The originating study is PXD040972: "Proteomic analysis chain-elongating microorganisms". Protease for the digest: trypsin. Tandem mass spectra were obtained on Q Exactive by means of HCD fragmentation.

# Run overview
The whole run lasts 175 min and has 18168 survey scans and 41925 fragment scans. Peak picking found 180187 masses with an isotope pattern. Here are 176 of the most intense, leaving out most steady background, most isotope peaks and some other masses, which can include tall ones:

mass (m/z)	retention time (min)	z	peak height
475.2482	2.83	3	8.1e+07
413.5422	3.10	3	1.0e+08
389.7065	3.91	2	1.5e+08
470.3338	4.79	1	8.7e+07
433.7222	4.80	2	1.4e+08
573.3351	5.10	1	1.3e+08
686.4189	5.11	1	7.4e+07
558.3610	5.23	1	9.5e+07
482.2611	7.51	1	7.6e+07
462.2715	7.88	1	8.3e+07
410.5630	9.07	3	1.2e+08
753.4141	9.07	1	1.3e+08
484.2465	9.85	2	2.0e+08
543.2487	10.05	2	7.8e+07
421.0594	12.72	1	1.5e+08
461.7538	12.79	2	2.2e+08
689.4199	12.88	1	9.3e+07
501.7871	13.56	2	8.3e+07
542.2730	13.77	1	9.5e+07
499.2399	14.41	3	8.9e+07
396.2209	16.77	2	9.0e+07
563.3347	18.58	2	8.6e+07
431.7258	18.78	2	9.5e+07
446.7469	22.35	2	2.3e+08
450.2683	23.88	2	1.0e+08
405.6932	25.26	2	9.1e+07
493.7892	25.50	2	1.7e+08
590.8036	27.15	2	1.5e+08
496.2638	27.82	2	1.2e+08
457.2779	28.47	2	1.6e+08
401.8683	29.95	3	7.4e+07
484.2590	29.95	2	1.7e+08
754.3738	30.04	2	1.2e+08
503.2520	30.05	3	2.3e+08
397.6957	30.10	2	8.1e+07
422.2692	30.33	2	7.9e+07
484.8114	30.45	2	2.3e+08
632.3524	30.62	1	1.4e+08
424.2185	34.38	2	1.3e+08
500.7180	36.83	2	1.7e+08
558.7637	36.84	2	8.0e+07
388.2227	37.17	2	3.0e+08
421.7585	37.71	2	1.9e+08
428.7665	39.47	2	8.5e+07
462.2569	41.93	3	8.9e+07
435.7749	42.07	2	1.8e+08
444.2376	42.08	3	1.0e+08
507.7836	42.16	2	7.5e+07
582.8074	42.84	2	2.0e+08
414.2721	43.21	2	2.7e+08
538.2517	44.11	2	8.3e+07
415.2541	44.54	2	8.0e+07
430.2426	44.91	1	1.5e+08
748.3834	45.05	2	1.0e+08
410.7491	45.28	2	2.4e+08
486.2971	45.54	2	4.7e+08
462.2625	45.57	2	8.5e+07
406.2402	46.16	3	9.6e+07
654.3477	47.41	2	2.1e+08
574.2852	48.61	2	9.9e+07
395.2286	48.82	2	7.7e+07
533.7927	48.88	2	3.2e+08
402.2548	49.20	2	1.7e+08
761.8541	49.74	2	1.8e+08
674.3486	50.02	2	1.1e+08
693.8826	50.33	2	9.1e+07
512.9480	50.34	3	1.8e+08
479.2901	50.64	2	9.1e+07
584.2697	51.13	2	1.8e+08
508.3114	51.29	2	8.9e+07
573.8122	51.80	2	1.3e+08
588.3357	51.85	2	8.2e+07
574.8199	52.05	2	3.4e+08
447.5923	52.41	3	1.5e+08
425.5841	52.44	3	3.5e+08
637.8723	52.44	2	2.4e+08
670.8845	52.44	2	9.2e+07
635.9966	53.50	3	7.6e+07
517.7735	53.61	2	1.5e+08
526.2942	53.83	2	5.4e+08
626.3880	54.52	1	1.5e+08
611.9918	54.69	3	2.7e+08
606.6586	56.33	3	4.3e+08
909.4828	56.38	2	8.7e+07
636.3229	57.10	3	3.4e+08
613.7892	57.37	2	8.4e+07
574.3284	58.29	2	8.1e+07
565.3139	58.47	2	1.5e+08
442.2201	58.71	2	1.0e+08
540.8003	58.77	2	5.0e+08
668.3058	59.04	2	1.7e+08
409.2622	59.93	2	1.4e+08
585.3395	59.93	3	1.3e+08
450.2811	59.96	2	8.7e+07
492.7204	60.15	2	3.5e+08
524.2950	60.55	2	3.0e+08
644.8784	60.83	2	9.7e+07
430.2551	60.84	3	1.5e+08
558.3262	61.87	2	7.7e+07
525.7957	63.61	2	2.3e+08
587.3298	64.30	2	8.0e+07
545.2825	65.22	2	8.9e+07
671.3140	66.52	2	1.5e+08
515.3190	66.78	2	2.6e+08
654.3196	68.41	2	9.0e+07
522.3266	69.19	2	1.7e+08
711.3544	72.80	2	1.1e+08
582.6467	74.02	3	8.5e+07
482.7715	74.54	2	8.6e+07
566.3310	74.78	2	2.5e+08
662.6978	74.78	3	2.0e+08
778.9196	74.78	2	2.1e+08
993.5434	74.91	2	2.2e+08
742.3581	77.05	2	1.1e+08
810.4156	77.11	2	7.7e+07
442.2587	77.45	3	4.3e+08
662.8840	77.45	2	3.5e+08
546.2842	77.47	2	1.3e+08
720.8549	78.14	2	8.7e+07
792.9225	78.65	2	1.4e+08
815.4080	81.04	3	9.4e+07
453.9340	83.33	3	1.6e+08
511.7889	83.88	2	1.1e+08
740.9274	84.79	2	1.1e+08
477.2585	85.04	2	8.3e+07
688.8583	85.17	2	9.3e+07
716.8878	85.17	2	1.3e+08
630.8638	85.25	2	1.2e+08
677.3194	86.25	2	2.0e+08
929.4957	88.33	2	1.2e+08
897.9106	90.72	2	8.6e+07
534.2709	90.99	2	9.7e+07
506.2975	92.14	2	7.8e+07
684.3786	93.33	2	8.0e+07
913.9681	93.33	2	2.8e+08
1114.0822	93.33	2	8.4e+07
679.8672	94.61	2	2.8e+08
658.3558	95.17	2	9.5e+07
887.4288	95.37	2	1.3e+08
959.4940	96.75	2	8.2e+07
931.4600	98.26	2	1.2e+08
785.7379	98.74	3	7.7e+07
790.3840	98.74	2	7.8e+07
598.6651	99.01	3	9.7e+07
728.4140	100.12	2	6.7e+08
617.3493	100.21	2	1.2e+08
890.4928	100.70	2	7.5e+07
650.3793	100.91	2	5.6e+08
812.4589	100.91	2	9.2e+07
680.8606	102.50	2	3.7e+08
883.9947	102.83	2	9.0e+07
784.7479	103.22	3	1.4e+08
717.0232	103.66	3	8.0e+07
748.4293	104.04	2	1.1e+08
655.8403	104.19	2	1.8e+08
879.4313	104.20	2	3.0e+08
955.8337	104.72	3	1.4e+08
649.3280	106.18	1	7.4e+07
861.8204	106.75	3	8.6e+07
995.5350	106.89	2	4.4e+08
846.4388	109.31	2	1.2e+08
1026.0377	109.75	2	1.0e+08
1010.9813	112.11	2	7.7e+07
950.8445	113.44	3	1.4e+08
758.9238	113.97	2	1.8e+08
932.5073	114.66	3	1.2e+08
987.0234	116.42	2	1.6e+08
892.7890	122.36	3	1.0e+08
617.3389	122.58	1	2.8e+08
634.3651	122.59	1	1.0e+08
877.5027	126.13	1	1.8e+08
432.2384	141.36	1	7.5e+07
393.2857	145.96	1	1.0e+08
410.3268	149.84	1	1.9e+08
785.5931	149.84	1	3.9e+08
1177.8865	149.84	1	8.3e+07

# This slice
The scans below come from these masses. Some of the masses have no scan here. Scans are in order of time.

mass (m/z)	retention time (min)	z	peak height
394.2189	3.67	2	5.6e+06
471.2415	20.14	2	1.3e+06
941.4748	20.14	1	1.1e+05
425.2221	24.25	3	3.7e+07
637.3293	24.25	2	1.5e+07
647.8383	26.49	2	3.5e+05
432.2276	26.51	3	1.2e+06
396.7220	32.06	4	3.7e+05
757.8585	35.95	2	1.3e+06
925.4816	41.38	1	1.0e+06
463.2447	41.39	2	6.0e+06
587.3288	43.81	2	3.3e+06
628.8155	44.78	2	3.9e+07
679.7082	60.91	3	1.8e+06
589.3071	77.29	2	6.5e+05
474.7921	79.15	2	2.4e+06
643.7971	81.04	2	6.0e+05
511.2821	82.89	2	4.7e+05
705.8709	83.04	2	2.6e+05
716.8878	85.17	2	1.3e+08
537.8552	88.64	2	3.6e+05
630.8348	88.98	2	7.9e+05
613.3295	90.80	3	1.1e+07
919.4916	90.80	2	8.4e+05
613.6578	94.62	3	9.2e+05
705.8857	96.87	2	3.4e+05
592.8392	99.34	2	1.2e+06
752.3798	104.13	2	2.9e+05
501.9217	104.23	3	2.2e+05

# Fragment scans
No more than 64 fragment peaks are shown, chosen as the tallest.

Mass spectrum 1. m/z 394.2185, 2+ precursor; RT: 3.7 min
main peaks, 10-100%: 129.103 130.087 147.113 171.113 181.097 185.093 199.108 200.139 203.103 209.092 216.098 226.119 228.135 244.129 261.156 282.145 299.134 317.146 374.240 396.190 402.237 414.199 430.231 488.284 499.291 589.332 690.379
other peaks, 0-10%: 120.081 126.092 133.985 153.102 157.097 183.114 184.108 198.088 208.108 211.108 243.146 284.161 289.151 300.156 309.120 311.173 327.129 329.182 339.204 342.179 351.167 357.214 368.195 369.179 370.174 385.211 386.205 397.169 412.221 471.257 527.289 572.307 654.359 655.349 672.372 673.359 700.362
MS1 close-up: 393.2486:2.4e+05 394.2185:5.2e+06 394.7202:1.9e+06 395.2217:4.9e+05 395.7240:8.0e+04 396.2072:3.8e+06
Call: GIENLNK 0.75
Labelled peaks: y1-H2O 129.10; y1-NH3 130.09; y1 147.11; b2-H2O 153.10; b2 171.11; y2-H2O 243.15; y2-NH3 244.13; y2 261.16; b3-H2O 282.15; b3 300.16; NLN internal 342.18; y3-NH3 357.21; y3 374.24; precursor-H2O++ 385.21; a4 386.21; b4-H2O 396.19; b4-NH3 397.17; b4 414.20; y4-NH3 471.26; y4 488.28

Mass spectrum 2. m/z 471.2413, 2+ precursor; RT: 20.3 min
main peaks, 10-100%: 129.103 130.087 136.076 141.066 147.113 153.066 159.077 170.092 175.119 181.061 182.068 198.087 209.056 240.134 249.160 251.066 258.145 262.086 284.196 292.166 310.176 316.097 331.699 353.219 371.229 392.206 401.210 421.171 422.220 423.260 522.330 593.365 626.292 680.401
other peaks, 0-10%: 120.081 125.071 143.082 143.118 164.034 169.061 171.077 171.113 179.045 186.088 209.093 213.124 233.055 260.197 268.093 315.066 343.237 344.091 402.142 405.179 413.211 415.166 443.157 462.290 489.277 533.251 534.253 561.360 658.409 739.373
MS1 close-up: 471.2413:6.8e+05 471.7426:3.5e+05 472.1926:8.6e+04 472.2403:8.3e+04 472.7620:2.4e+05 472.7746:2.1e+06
Call: NM[+15.9949]SAVLYK 0.99
Labelled peaks: y1-H2O 129.10; y1-NH3 130.09; immonium Y 136.08; SA-H2O internal 141.07; AV-CO internal 143.12; y1 147.11; SA internal 159.08; AV internal 171.11; b2-CH4SO 198.09; SAV-H2O internal 240.13; SAV internal 258.15; b2 262.09; AVL internal 284.20; y2-H2O 292.17; y2 310.18; y6-H2O++ 331.70; SAVL internal 371.23; b4-H2O 402.14; M[+15.9949]SAV internal 405.18; y3 423.26; y4 522.33; y5 593.37; y6 680.40

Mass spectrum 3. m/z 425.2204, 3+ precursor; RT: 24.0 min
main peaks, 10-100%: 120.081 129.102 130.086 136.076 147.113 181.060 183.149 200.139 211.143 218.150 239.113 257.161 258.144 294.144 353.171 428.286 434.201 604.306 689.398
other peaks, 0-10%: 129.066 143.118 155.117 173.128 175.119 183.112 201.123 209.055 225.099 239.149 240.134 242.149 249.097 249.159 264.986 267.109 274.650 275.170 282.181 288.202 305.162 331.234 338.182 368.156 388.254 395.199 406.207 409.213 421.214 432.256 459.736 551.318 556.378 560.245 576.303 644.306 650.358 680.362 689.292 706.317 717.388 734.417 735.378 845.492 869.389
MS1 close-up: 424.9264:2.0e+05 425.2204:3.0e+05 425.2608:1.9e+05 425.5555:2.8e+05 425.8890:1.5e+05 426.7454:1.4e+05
Call: QNLTHEYIQK 0.90
Labelled peaks: y1-H2O 129.10; y1-NH3 130.09; immonium Y 136.08; y1 147.11; b2-H2O 225.10; y2-H2O 257.16; y2-NH3 258.14; y2 275.17; b3-H2O 338.18; b6-H2O++ 353.17; THE internal 368.16; y3 388.25; y6++ 409.21; y7++ 459.74; y4 551.32; y5 680.36; b6-NH3 706.32

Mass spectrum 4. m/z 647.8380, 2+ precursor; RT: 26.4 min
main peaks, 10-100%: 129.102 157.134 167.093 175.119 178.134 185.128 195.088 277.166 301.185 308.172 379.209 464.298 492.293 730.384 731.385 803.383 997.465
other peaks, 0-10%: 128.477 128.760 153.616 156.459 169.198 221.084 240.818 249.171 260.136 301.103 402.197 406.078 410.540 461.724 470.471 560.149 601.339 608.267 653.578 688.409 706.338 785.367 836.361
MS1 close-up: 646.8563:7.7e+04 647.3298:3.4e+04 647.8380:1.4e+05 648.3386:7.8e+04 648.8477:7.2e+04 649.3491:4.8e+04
Call: IALGHPVGC[+57.0215]SGAR 0.99
Labelled peaks: a2 157.13; GH-CO internal 167.09; y1 175.12; b2 185.13; GH internal 195.09; LGH internal 308.17; ALGH internal 379.21; y8++ 402.20; y9-H2O++ 461.72; a5 464.30; b5 492.29; b7 688.41; y7 706.34; y8-H2O 785.37; y8 803.38; y10 997.47

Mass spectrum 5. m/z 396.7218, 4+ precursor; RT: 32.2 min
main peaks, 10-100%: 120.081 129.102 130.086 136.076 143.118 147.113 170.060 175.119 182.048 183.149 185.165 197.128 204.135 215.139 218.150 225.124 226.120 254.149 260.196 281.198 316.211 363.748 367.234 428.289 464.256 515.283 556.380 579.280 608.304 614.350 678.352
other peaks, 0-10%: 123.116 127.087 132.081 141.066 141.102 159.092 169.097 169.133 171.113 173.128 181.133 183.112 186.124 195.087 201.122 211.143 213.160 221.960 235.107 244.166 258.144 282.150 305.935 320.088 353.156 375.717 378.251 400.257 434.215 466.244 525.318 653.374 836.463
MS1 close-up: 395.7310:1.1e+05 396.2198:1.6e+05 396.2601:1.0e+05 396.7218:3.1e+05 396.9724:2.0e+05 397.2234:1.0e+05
Call: unknown

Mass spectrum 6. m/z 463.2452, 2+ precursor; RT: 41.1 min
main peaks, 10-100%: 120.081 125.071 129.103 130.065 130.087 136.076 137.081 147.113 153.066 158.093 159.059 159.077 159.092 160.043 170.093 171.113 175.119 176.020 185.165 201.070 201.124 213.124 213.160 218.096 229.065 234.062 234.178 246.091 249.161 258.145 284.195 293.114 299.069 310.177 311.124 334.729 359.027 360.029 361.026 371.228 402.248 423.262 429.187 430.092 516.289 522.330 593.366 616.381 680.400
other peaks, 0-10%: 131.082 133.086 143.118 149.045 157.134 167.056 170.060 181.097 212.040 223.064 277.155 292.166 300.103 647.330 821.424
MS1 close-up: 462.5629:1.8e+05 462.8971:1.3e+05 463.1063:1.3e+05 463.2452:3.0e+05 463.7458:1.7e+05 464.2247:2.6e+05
Relative to scan 2, this peptide measures about 15.99 Da lighter. The peaks in common include that scan's y1, y2, y3, y4, y5 and y6. Shifted by that mass: that scan's b2 to 246.09.
Call: NMSAVLYK 0.99
Labelled peaks: y1-H2O 129.10; y1-NH3 130.09; immonium Y 136.08; y1 147.11; a2 218.10; b2-NH3 229.07; b2 246.09; SAV internal 258.15; AVL internal 284.20; y2-H2O 292.17; y2 310.18; SAVL internal 371.23; y3 423.26; y4 522.33; y5 593.37; y6 680.40

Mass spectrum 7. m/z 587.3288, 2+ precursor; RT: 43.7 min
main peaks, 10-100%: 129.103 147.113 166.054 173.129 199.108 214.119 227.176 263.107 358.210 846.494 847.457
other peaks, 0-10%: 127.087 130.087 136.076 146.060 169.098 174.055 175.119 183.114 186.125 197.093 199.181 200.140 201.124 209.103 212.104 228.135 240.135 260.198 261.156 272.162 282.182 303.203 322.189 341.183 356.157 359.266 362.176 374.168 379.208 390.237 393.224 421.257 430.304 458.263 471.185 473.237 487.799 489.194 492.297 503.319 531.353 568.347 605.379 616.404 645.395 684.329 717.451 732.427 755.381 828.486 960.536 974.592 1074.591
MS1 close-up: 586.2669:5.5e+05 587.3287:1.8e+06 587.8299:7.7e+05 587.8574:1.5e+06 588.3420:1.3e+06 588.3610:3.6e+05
Call: VNLDSNTAVIK 0.99
Labelled peaks: y1-H2O 129.10; y1-NH3 130.09; y1 147.11; a2 186.13; b2-NH3 197.09; b2 214.12; y2 260.20; TAV internal 272.16; y3 359.27; SNTA internal 374.17; y4 430.30; y5 531.35; y6 645.40; y7 732.43; y8 847.46; y9 960.54; y10 1074.59
Likely co-fragmented peptide: SIKETIISGVK, 2+, precursor 587.86. Ions: b2 201.12; y3 303.20; y4 390.24; b4 458.26; y5 503.32; y6 616.40; y7 717.45; y8 846.49; y9 974.59

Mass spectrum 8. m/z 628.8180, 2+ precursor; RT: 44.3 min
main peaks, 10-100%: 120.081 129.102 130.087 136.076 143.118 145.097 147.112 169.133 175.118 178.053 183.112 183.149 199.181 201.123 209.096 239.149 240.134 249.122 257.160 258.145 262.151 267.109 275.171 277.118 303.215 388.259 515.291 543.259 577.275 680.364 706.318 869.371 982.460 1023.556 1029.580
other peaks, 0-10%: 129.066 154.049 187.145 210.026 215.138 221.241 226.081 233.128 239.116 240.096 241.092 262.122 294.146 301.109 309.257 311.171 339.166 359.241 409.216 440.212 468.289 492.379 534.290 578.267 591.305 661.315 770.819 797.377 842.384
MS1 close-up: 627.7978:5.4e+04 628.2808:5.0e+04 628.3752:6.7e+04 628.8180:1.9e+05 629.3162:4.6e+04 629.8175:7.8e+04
Relative to scan 3, this peptide measures about 17.02 Da lighter. Shared peaks include scan 3's y1, y2, y3, y5 and y6++.
Call: [-17.0265]-QNLTHEYIQK 0.99
Labelled peaks: y1-H2O 129.10; y1-NH3 130.09; immonium Y 136.08; y1 147.11; b2 226.08; y2-H2O 257.16; y2-NH3 258.15; y2 275.17; a3 311.17; b3 339.17; y3 388.26; y6++ 409.22; b4 440.21; y4-NH3 534.29; HEYI internal 543.26; b5 577.28; y5 680.36; b6 706.32; b7 869.37; b8 982.46

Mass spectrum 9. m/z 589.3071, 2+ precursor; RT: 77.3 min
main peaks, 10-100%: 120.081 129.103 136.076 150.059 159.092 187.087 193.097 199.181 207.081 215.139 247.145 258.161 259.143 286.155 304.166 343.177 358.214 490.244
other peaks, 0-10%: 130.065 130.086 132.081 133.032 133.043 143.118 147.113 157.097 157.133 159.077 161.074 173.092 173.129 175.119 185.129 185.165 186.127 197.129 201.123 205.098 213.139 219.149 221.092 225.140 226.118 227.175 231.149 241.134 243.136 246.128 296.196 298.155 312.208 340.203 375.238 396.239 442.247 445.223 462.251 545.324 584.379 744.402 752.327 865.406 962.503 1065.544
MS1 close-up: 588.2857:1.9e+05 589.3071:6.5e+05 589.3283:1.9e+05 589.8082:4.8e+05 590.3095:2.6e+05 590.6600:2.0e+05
Call: KGLATLC[+57.0215]IGGGM 0.80
Labelled peaks: immonium C(cam) 133.04; y1 150.06; b2 186.13; y2 207.08; b6 584.38

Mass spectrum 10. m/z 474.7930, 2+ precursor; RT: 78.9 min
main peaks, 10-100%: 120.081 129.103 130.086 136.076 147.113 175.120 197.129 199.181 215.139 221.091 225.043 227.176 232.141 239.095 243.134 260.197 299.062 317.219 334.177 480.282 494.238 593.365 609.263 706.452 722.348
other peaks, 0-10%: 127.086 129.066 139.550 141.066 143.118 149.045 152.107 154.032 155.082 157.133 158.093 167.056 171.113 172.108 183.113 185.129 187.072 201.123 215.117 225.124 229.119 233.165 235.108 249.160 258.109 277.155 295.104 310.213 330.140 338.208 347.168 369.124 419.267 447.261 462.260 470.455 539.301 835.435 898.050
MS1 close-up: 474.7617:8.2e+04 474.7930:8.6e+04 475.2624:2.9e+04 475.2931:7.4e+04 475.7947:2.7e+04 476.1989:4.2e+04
Call: ELIIYGLK 0.99
Labelled peaks: y1-H2O 129.10; y1-NH3 130.09; immonium Y 136.08; y1 147.11; a2 215.14; b2-H2O 225.12; b2 243.13; y2 260.20; y3 317.22; IYG internal 334.18; b3-H2O 338.21; IIYG internal 447.26; y4 480.28; y5 593.37; y6 706.45

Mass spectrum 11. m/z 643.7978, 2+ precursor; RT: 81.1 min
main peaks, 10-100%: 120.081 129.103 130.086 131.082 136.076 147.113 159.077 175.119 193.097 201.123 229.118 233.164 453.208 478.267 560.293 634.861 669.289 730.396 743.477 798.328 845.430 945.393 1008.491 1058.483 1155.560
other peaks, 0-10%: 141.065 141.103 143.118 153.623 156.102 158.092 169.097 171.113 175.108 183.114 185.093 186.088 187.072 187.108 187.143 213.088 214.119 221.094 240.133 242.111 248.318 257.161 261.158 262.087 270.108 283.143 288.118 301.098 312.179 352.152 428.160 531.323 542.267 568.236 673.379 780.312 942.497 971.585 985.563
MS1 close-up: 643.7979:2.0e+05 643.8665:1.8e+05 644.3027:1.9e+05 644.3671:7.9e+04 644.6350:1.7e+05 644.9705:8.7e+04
Call: DIIFETDYDR 0.99
Labelled peaks: immonium F 120.08; immonium Y 136.08; y1-NH3 158.09; y1 175.12; a2 201.12; b2 229.12; IF-CO internal 233.16; IF internal 261.16; y3 453.21; y4 568.24; y5 669.29; y6-H2O 780.31; y6 798.33; y7 945.39; y8 1058.48

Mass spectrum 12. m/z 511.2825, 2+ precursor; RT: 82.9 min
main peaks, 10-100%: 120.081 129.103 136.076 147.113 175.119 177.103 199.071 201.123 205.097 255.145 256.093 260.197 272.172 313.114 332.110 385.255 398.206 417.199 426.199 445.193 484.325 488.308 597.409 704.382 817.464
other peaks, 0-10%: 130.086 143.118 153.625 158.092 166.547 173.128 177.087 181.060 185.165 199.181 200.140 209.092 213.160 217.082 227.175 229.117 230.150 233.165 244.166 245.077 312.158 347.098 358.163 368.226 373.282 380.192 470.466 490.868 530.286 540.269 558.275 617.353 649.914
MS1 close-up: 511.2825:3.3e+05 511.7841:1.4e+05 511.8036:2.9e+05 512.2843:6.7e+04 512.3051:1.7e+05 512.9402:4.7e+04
Call: GFISEDILK 0.99
Labelled peaks: immonium F 120.08; y1-H2O 129.10; y1-NH3 130.09; y1 147.11; a2 177.10; b2 205.10; y2 260.20; SED internal 332.11; EDI internal 358.16; y3 373.28; ISED internal 445.19; y4 488.31; y5 617.35; y6 704.38; y7 817.46

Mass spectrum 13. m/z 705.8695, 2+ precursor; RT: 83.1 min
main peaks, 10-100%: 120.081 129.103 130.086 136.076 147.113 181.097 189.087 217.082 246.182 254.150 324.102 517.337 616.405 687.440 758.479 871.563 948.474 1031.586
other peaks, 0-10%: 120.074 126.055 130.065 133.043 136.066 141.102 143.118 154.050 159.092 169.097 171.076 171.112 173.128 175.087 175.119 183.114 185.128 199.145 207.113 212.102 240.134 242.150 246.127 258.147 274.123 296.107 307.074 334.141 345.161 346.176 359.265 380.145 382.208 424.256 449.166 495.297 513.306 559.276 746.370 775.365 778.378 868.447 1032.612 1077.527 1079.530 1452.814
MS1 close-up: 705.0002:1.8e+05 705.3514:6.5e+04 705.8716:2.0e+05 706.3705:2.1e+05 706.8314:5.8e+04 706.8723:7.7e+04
Call: SEYC[+57.0215]IAAVGTIVK 0.99
Labelled peaks: y1-H2O 129.10; y1-NH3 130.09; immonium C(cam) 133.04; immonium Y 136.08; AV-CO internal 143.12; y1 147.11; AV internal 171.11; IA internal 185.13; a2 189.09; b2 217.08; VGT-H2O internal 240.13; AAV internal 242.15; C[+57.0215]I-CO internal 246.13; y2 246.18; VGT internal 258.15; C[+57.0215]I internal 274.12; YC[+57.0215]-CO internal 296.11; YC[+57.0215] internal 324.10; C[+57.0215]IA internal 345.16; y3 359.27; b3 380.15; y5 517.34; y6 616.41; y7 687.44; y8 758.48; y9 871.56; y10 1031.59

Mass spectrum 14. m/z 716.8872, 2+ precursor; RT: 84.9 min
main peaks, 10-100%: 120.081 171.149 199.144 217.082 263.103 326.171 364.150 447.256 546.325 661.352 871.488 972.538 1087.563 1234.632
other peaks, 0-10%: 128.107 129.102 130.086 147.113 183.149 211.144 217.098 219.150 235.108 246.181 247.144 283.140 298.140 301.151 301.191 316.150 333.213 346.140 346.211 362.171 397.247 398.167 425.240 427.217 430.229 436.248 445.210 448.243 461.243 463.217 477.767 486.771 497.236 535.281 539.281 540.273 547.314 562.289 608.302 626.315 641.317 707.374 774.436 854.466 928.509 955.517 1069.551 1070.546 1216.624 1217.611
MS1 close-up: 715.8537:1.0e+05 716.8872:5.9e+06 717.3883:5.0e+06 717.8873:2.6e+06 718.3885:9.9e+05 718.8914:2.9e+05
Call: VVFDTPIDVNSVK 0.99
Labelled peaks: immonium F 120.08; y1-H2O 129.10; y1-NH3 130.09; y1 147.11; a2 171.15; PI-CO internal 183.15; b2 199.14; PI internal 211.14; DT internal 217.08; VF-CO internal 219.15; FD-CO internal 235.11; y2 246.18; VF internal 247.14; FD internal 263.10; VNS-H2O internal 283.14; VNS internal 301.15; PID internal 326.17; y3 333.21; FDT-H2O internal 346.14; b3 346.21; VFD internal 362.17; FDT internal 364.15; PIDV internal 425.24; DTPI internal 427.22; y4-NH3 430.23; y8++ 436.25; y4 447.26; b4 461.24; VFDT internal 463.22; y9-H2O++ 477.77; y9++ 486.77; y10-H2O++ 535.28; PIDVN internal 539.28; y5 546.33; b5 562.29; PIDVNS internal 626.32; y6 661.35; y7 774.44; y8-NH3 854.47; y8 871.49; y9-NH3 955.52; y9 972.54; y10-H2O 1069.55; y10-NH3 1070.55; y10 1087.56; y11-H2O 1216.62; y11-NH3 1217.61; y11 1234.63

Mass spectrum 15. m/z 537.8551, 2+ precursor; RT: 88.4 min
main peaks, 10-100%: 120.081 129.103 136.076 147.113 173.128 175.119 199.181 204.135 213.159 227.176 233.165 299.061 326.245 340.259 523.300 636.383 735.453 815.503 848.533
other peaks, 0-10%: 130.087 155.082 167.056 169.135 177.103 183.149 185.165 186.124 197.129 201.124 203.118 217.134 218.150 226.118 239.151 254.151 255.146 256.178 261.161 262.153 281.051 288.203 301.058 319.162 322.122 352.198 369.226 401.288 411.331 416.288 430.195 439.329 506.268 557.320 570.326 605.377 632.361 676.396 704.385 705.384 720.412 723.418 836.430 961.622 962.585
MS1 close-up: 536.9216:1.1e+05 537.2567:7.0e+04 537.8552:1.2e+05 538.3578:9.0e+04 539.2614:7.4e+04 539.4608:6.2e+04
Call: ILIVLPGPPR 0.99
Labelled peaks: y1 175.12; a2 199.18; b2 227.18; y2-NH3 255.15; y5++ 262.15; LIV internal 326.25; b3 340.26; y3-NH3 352.20; y3 369.23; a4 411.33; b4 439.33; y5-NH3 506.27; y5 523.30; y6 636.38; y7 735.45; y8 848.53; y9 961.62

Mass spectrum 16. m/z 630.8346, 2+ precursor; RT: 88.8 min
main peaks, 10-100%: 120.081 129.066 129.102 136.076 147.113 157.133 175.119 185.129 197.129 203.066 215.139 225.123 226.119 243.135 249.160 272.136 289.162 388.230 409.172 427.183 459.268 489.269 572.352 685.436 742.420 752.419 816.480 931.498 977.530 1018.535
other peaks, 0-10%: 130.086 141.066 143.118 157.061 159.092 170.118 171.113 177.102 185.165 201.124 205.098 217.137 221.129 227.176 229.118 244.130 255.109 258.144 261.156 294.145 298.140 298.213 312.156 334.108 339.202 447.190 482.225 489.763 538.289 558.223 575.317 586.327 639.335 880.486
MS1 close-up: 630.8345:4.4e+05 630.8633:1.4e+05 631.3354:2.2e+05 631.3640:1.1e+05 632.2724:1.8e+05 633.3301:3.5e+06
Call: EISDMLLAVNR 0.99
Labelled peaks: LA-CO internal 157.13; y1 175.12; LA internal 185.13; IS internal 201.12; SD internal 203.07; a2 215.14; b2-H2O 225.12; LL internal 227.18; b2 243.14; y2-NH3 272.14; y2 289.16; LLA internal 298.21; b3-H2O 312.16; SDM internal 334.11; y3 388.23; b4-H2O 427.18; ISDM internal 447.19; y4 459.27; b5-H2O 558.22; y5 572.35; y6 685.44; y7 816.48; y8 931.50; y9 1018.54
Likely co-fragmented peptide: LGIPQITYVEK, 2+, precursor 630.86. Ions: y1 147.11; b2 171.11; y4 538.29; y5 639.34; y6 752.42; y8 977.53

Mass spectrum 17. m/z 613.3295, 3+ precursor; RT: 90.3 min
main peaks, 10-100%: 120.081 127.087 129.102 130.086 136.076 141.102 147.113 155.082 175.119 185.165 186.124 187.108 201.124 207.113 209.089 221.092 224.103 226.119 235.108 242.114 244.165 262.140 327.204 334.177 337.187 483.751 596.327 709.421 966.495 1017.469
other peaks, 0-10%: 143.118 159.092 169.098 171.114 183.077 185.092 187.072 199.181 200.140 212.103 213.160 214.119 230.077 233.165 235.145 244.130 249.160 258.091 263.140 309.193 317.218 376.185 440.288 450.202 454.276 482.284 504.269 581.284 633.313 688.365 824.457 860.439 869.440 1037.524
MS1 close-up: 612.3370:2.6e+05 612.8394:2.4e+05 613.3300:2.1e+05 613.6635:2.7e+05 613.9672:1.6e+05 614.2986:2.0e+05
Call: GPSLIVAYAPC[+57.0215]INHGLR 0.99
Labelled peaks: a2 127.09; immonium Y 136.08; b2 155.08; y1 175.12; a3 214.12; b3-H2O 224.10; b3 242.11; VAY internal 334.18; b4-H2O 337.19; y4 482.28; y8++ 483.75; y5 596.33; y7 869.44; y8 966.50; y9 1037.52

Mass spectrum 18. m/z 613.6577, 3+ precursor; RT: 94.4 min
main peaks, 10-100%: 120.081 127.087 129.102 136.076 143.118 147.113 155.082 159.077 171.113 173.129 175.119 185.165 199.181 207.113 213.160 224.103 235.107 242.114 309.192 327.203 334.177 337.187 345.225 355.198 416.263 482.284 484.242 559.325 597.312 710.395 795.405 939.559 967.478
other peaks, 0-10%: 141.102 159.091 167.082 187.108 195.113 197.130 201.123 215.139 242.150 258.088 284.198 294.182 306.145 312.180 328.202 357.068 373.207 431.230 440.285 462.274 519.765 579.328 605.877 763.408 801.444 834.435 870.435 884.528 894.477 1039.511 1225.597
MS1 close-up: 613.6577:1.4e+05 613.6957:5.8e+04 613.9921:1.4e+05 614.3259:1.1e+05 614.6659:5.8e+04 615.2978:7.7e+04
Compared with scan 17, this peptide measures about 0.98 Da heavier. Shared peaks include scan 17's b2, b3, y1 and y4. Shifted by that mass, divided by the ion's charge: that scan's y5 to 597.31, y8 to 967.48, y8++ to 484.24.
Call: GPSLIVAYAPC[+57.0215]IN[+0.9840]HGLR 0.99
Labelled peaks: a2 127.09; immonium Y 136.08; VA-CO internal 143.12; b2 155.08; VA internal 171.11; SL-CO internal 173.13; y1 175.12; IV-CO internal 185.17; SL internal 201.12; AY-CO internal 207.11; IV internal 213.16; b3-H2O 224.10; AY internal 235.11; b3 242.11; IVA internal 284.20; AYA internal 306.15; a4 327.20; y3-NH3 328.20; VAY internal 334.18; b4-H2O 337.19; y3 345.23; b4 355.20; y4 482.28; y8++ 484.24; y9++ 519.77; y5 597.31; y6 710.40; y15-NH3++ 834.44; y8 967.48

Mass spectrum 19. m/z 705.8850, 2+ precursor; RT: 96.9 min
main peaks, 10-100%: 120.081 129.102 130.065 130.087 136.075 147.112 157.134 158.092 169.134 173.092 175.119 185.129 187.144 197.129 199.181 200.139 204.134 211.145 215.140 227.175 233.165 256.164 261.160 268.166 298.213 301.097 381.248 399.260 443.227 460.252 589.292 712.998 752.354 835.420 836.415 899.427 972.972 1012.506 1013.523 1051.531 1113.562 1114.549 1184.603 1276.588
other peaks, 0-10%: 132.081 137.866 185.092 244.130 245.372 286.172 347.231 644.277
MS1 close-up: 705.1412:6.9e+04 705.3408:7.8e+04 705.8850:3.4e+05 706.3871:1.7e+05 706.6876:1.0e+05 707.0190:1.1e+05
Call: LLATLFYEPSTR 0.99
Labelled peaks: immonium F 120.08; immonium Y 136.08; LA-CO internal 157.13; y1-NH3 158.09; AT internal 173.09; y1 175.12; PS internal 185.09; LA internal 185.13; TL-CO internal 187.14; TL-H2O internal 197.13; a2 199.18; TL internal 215.14; b2 227.18; LF-CO internal 233.17; LF internal 261.16; b3 298.21; b4-H2O 381.25; b4 399.26; y4-NH3 443.23; y4 460.25; y5 589.29; y6 752.35; y7 899.43; y8 1012.51; y9 1113.56; y10 1184.60

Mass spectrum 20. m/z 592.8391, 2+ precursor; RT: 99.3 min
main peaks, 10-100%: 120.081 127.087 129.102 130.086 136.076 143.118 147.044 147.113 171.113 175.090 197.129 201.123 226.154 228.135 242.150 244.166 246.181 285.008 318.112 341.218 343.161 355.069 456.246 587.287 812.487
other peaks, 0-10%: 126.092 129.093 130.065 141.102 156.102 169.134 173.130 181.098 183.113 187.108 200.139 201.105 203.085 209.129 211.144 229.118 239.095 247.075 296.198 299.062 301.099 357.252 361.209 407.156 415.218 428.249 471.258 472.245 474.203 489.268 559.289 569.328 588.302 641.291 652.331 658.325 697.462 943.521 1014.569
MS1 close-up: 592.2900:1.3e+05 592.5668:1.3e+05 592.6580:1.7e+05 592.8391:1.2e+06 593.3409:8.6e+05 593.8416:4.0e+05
Call: GLAMDINLIPK 0.99
Labelled peaks: y1-H2O 129.10; y1-NH3 130.09; a2 143.12; y1 147.11; b2 171.11; y2-H2O 226.15; b3 242.15; y2 244.17; AMD internal 318.11; INL internal 341.22; DIN internal 343.16; y3 357.25; DINL internal 456.25; MDIN internal 474.20; y6 697.46; y7 812.49; y8 943.52; y9 1014.57

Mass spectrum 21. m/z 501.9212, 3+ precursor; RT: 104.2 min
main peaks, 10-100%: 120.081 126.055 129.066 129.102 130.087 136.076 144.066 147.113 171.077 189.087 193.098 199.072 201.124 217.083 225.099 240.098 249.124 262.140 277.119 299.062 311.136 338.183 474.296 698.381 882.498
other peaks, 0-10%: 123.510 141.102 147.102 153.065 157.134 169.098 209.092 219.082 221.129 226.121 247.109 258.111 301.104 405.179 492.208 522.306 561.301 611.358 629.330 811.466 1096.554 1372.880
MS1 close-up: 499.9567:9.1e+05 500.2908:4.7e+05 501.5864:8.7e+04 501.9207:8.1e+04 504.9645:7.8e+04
Call: DTFEQAISHLVDK isolated at M+1 0.99
Labelled peaks: immonium F 120.08; y1-H2O 129.10; y1-NH3 130.09; y1 147.11; a2 189.09; b2-H2O 199.07; IS internal 201.12; b2 217.08; TF-CO internal 221.13; SH internal 225.10; EQ-H2O internal 240.10; TF internal 249.12; EQ internal 258.11; y2 262.14; FE internal 277.12; ISH internal 338.18; FEQ internal 405.18; y4 474.30; y10-H2O++ 561.30; y5 611.36; y6 698.38; y7 811.47; y8 882.50

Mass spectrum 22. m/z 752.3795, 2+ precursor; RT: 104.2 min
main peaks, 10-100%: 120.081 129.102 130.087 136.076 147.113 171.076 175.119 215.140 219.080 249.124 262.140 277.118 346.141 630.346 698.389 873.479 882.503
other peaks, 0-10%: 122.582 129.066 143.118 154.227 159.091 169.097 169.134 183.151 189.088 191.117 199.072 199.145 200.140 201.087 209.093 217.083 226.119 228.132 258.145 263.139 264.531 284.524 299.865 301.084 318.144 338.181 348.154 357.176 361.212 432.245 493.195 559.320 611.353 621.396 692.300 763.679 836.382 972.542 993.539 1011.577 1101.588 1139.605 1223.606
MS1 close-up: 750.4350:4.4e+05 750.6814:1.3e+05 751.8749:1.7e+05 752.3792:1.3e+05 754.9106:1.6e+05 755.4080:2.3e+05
Call: DTFEQAISHLVDK isolated at M+1 0.99
Labelled peaks: immonium F 120.08; y1-H2O 129.10; y1-NH3 130.09; y1 147.11; a2 189.09; b2-H2O 199.07; b2 217.08; TF internal 249.12; y2 262.14; FE internal 277.12; ISH internal 338.18; b3-H2O 346.14; y3 361.21; b4 493.20; y5 611.35; b6 692.30; y6 698.39; y8 882.50; y9-NH3 993.54; y10 1139.61; b11-H2O 1223.61

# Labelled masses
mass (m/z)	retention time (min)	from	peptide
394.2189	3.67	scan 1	GIENLNK (uncertain)
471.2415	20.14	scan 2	NM[+15.9949]SAVLYK
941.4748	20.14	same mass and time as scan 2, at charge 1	NM[+15.9949]SAVLYK
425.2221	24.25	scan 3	QNLTHEYIQK
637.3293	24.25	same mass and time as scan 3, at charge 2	QNLTHEYIQK
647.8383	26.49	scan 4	IALGHPVGC[+57.0215]SGAR
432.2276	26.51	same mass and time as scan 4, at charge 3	IALGHPVGC[+57.0215]SGAR
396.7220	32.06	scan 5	unassigned
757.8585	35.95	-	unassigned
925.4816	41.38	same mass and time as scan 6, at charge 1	NMSAVLYK
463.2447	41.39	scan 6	NMSAVLYK
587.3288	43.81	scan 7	VNLDSNTAVIK
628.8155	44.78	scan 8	[-17.0265]-QNLTHEYIQK
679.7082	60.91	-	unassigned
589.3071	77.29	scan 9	KGLATLC[+57.0215]IGGGM (uncertain)
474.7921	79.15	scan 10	ELIIYGLK
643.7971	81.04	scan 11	DIIFETDYDR
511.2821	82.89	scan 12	GFISEDILK
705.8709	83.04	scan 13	SEYC[+57.0215]IAAVGTIVK
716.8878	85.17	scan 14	VVFDTPIDVNSVK
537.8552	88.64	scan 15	ILIVLPGPPR
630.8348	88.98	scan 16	EISDMLLAVNR
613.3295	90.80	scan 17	GPSLIVAYAPC[+57.0215]INHGLR
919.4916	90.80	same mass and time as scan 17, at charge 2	GPSLIVAYAPC[+57.0215]INHGLR
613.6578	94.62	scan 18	GPSLIVAYAPC[+57.0215]IN[+0.9840]HGLR
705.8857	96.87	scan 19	LLATLFYEPSTR
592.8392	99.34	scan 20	GLAMDINLIPK
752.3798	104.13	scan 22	DTFEQAISHLVDK isolated at M+1
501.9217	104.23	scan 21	DTFEQAISHLVDK isolated at M+1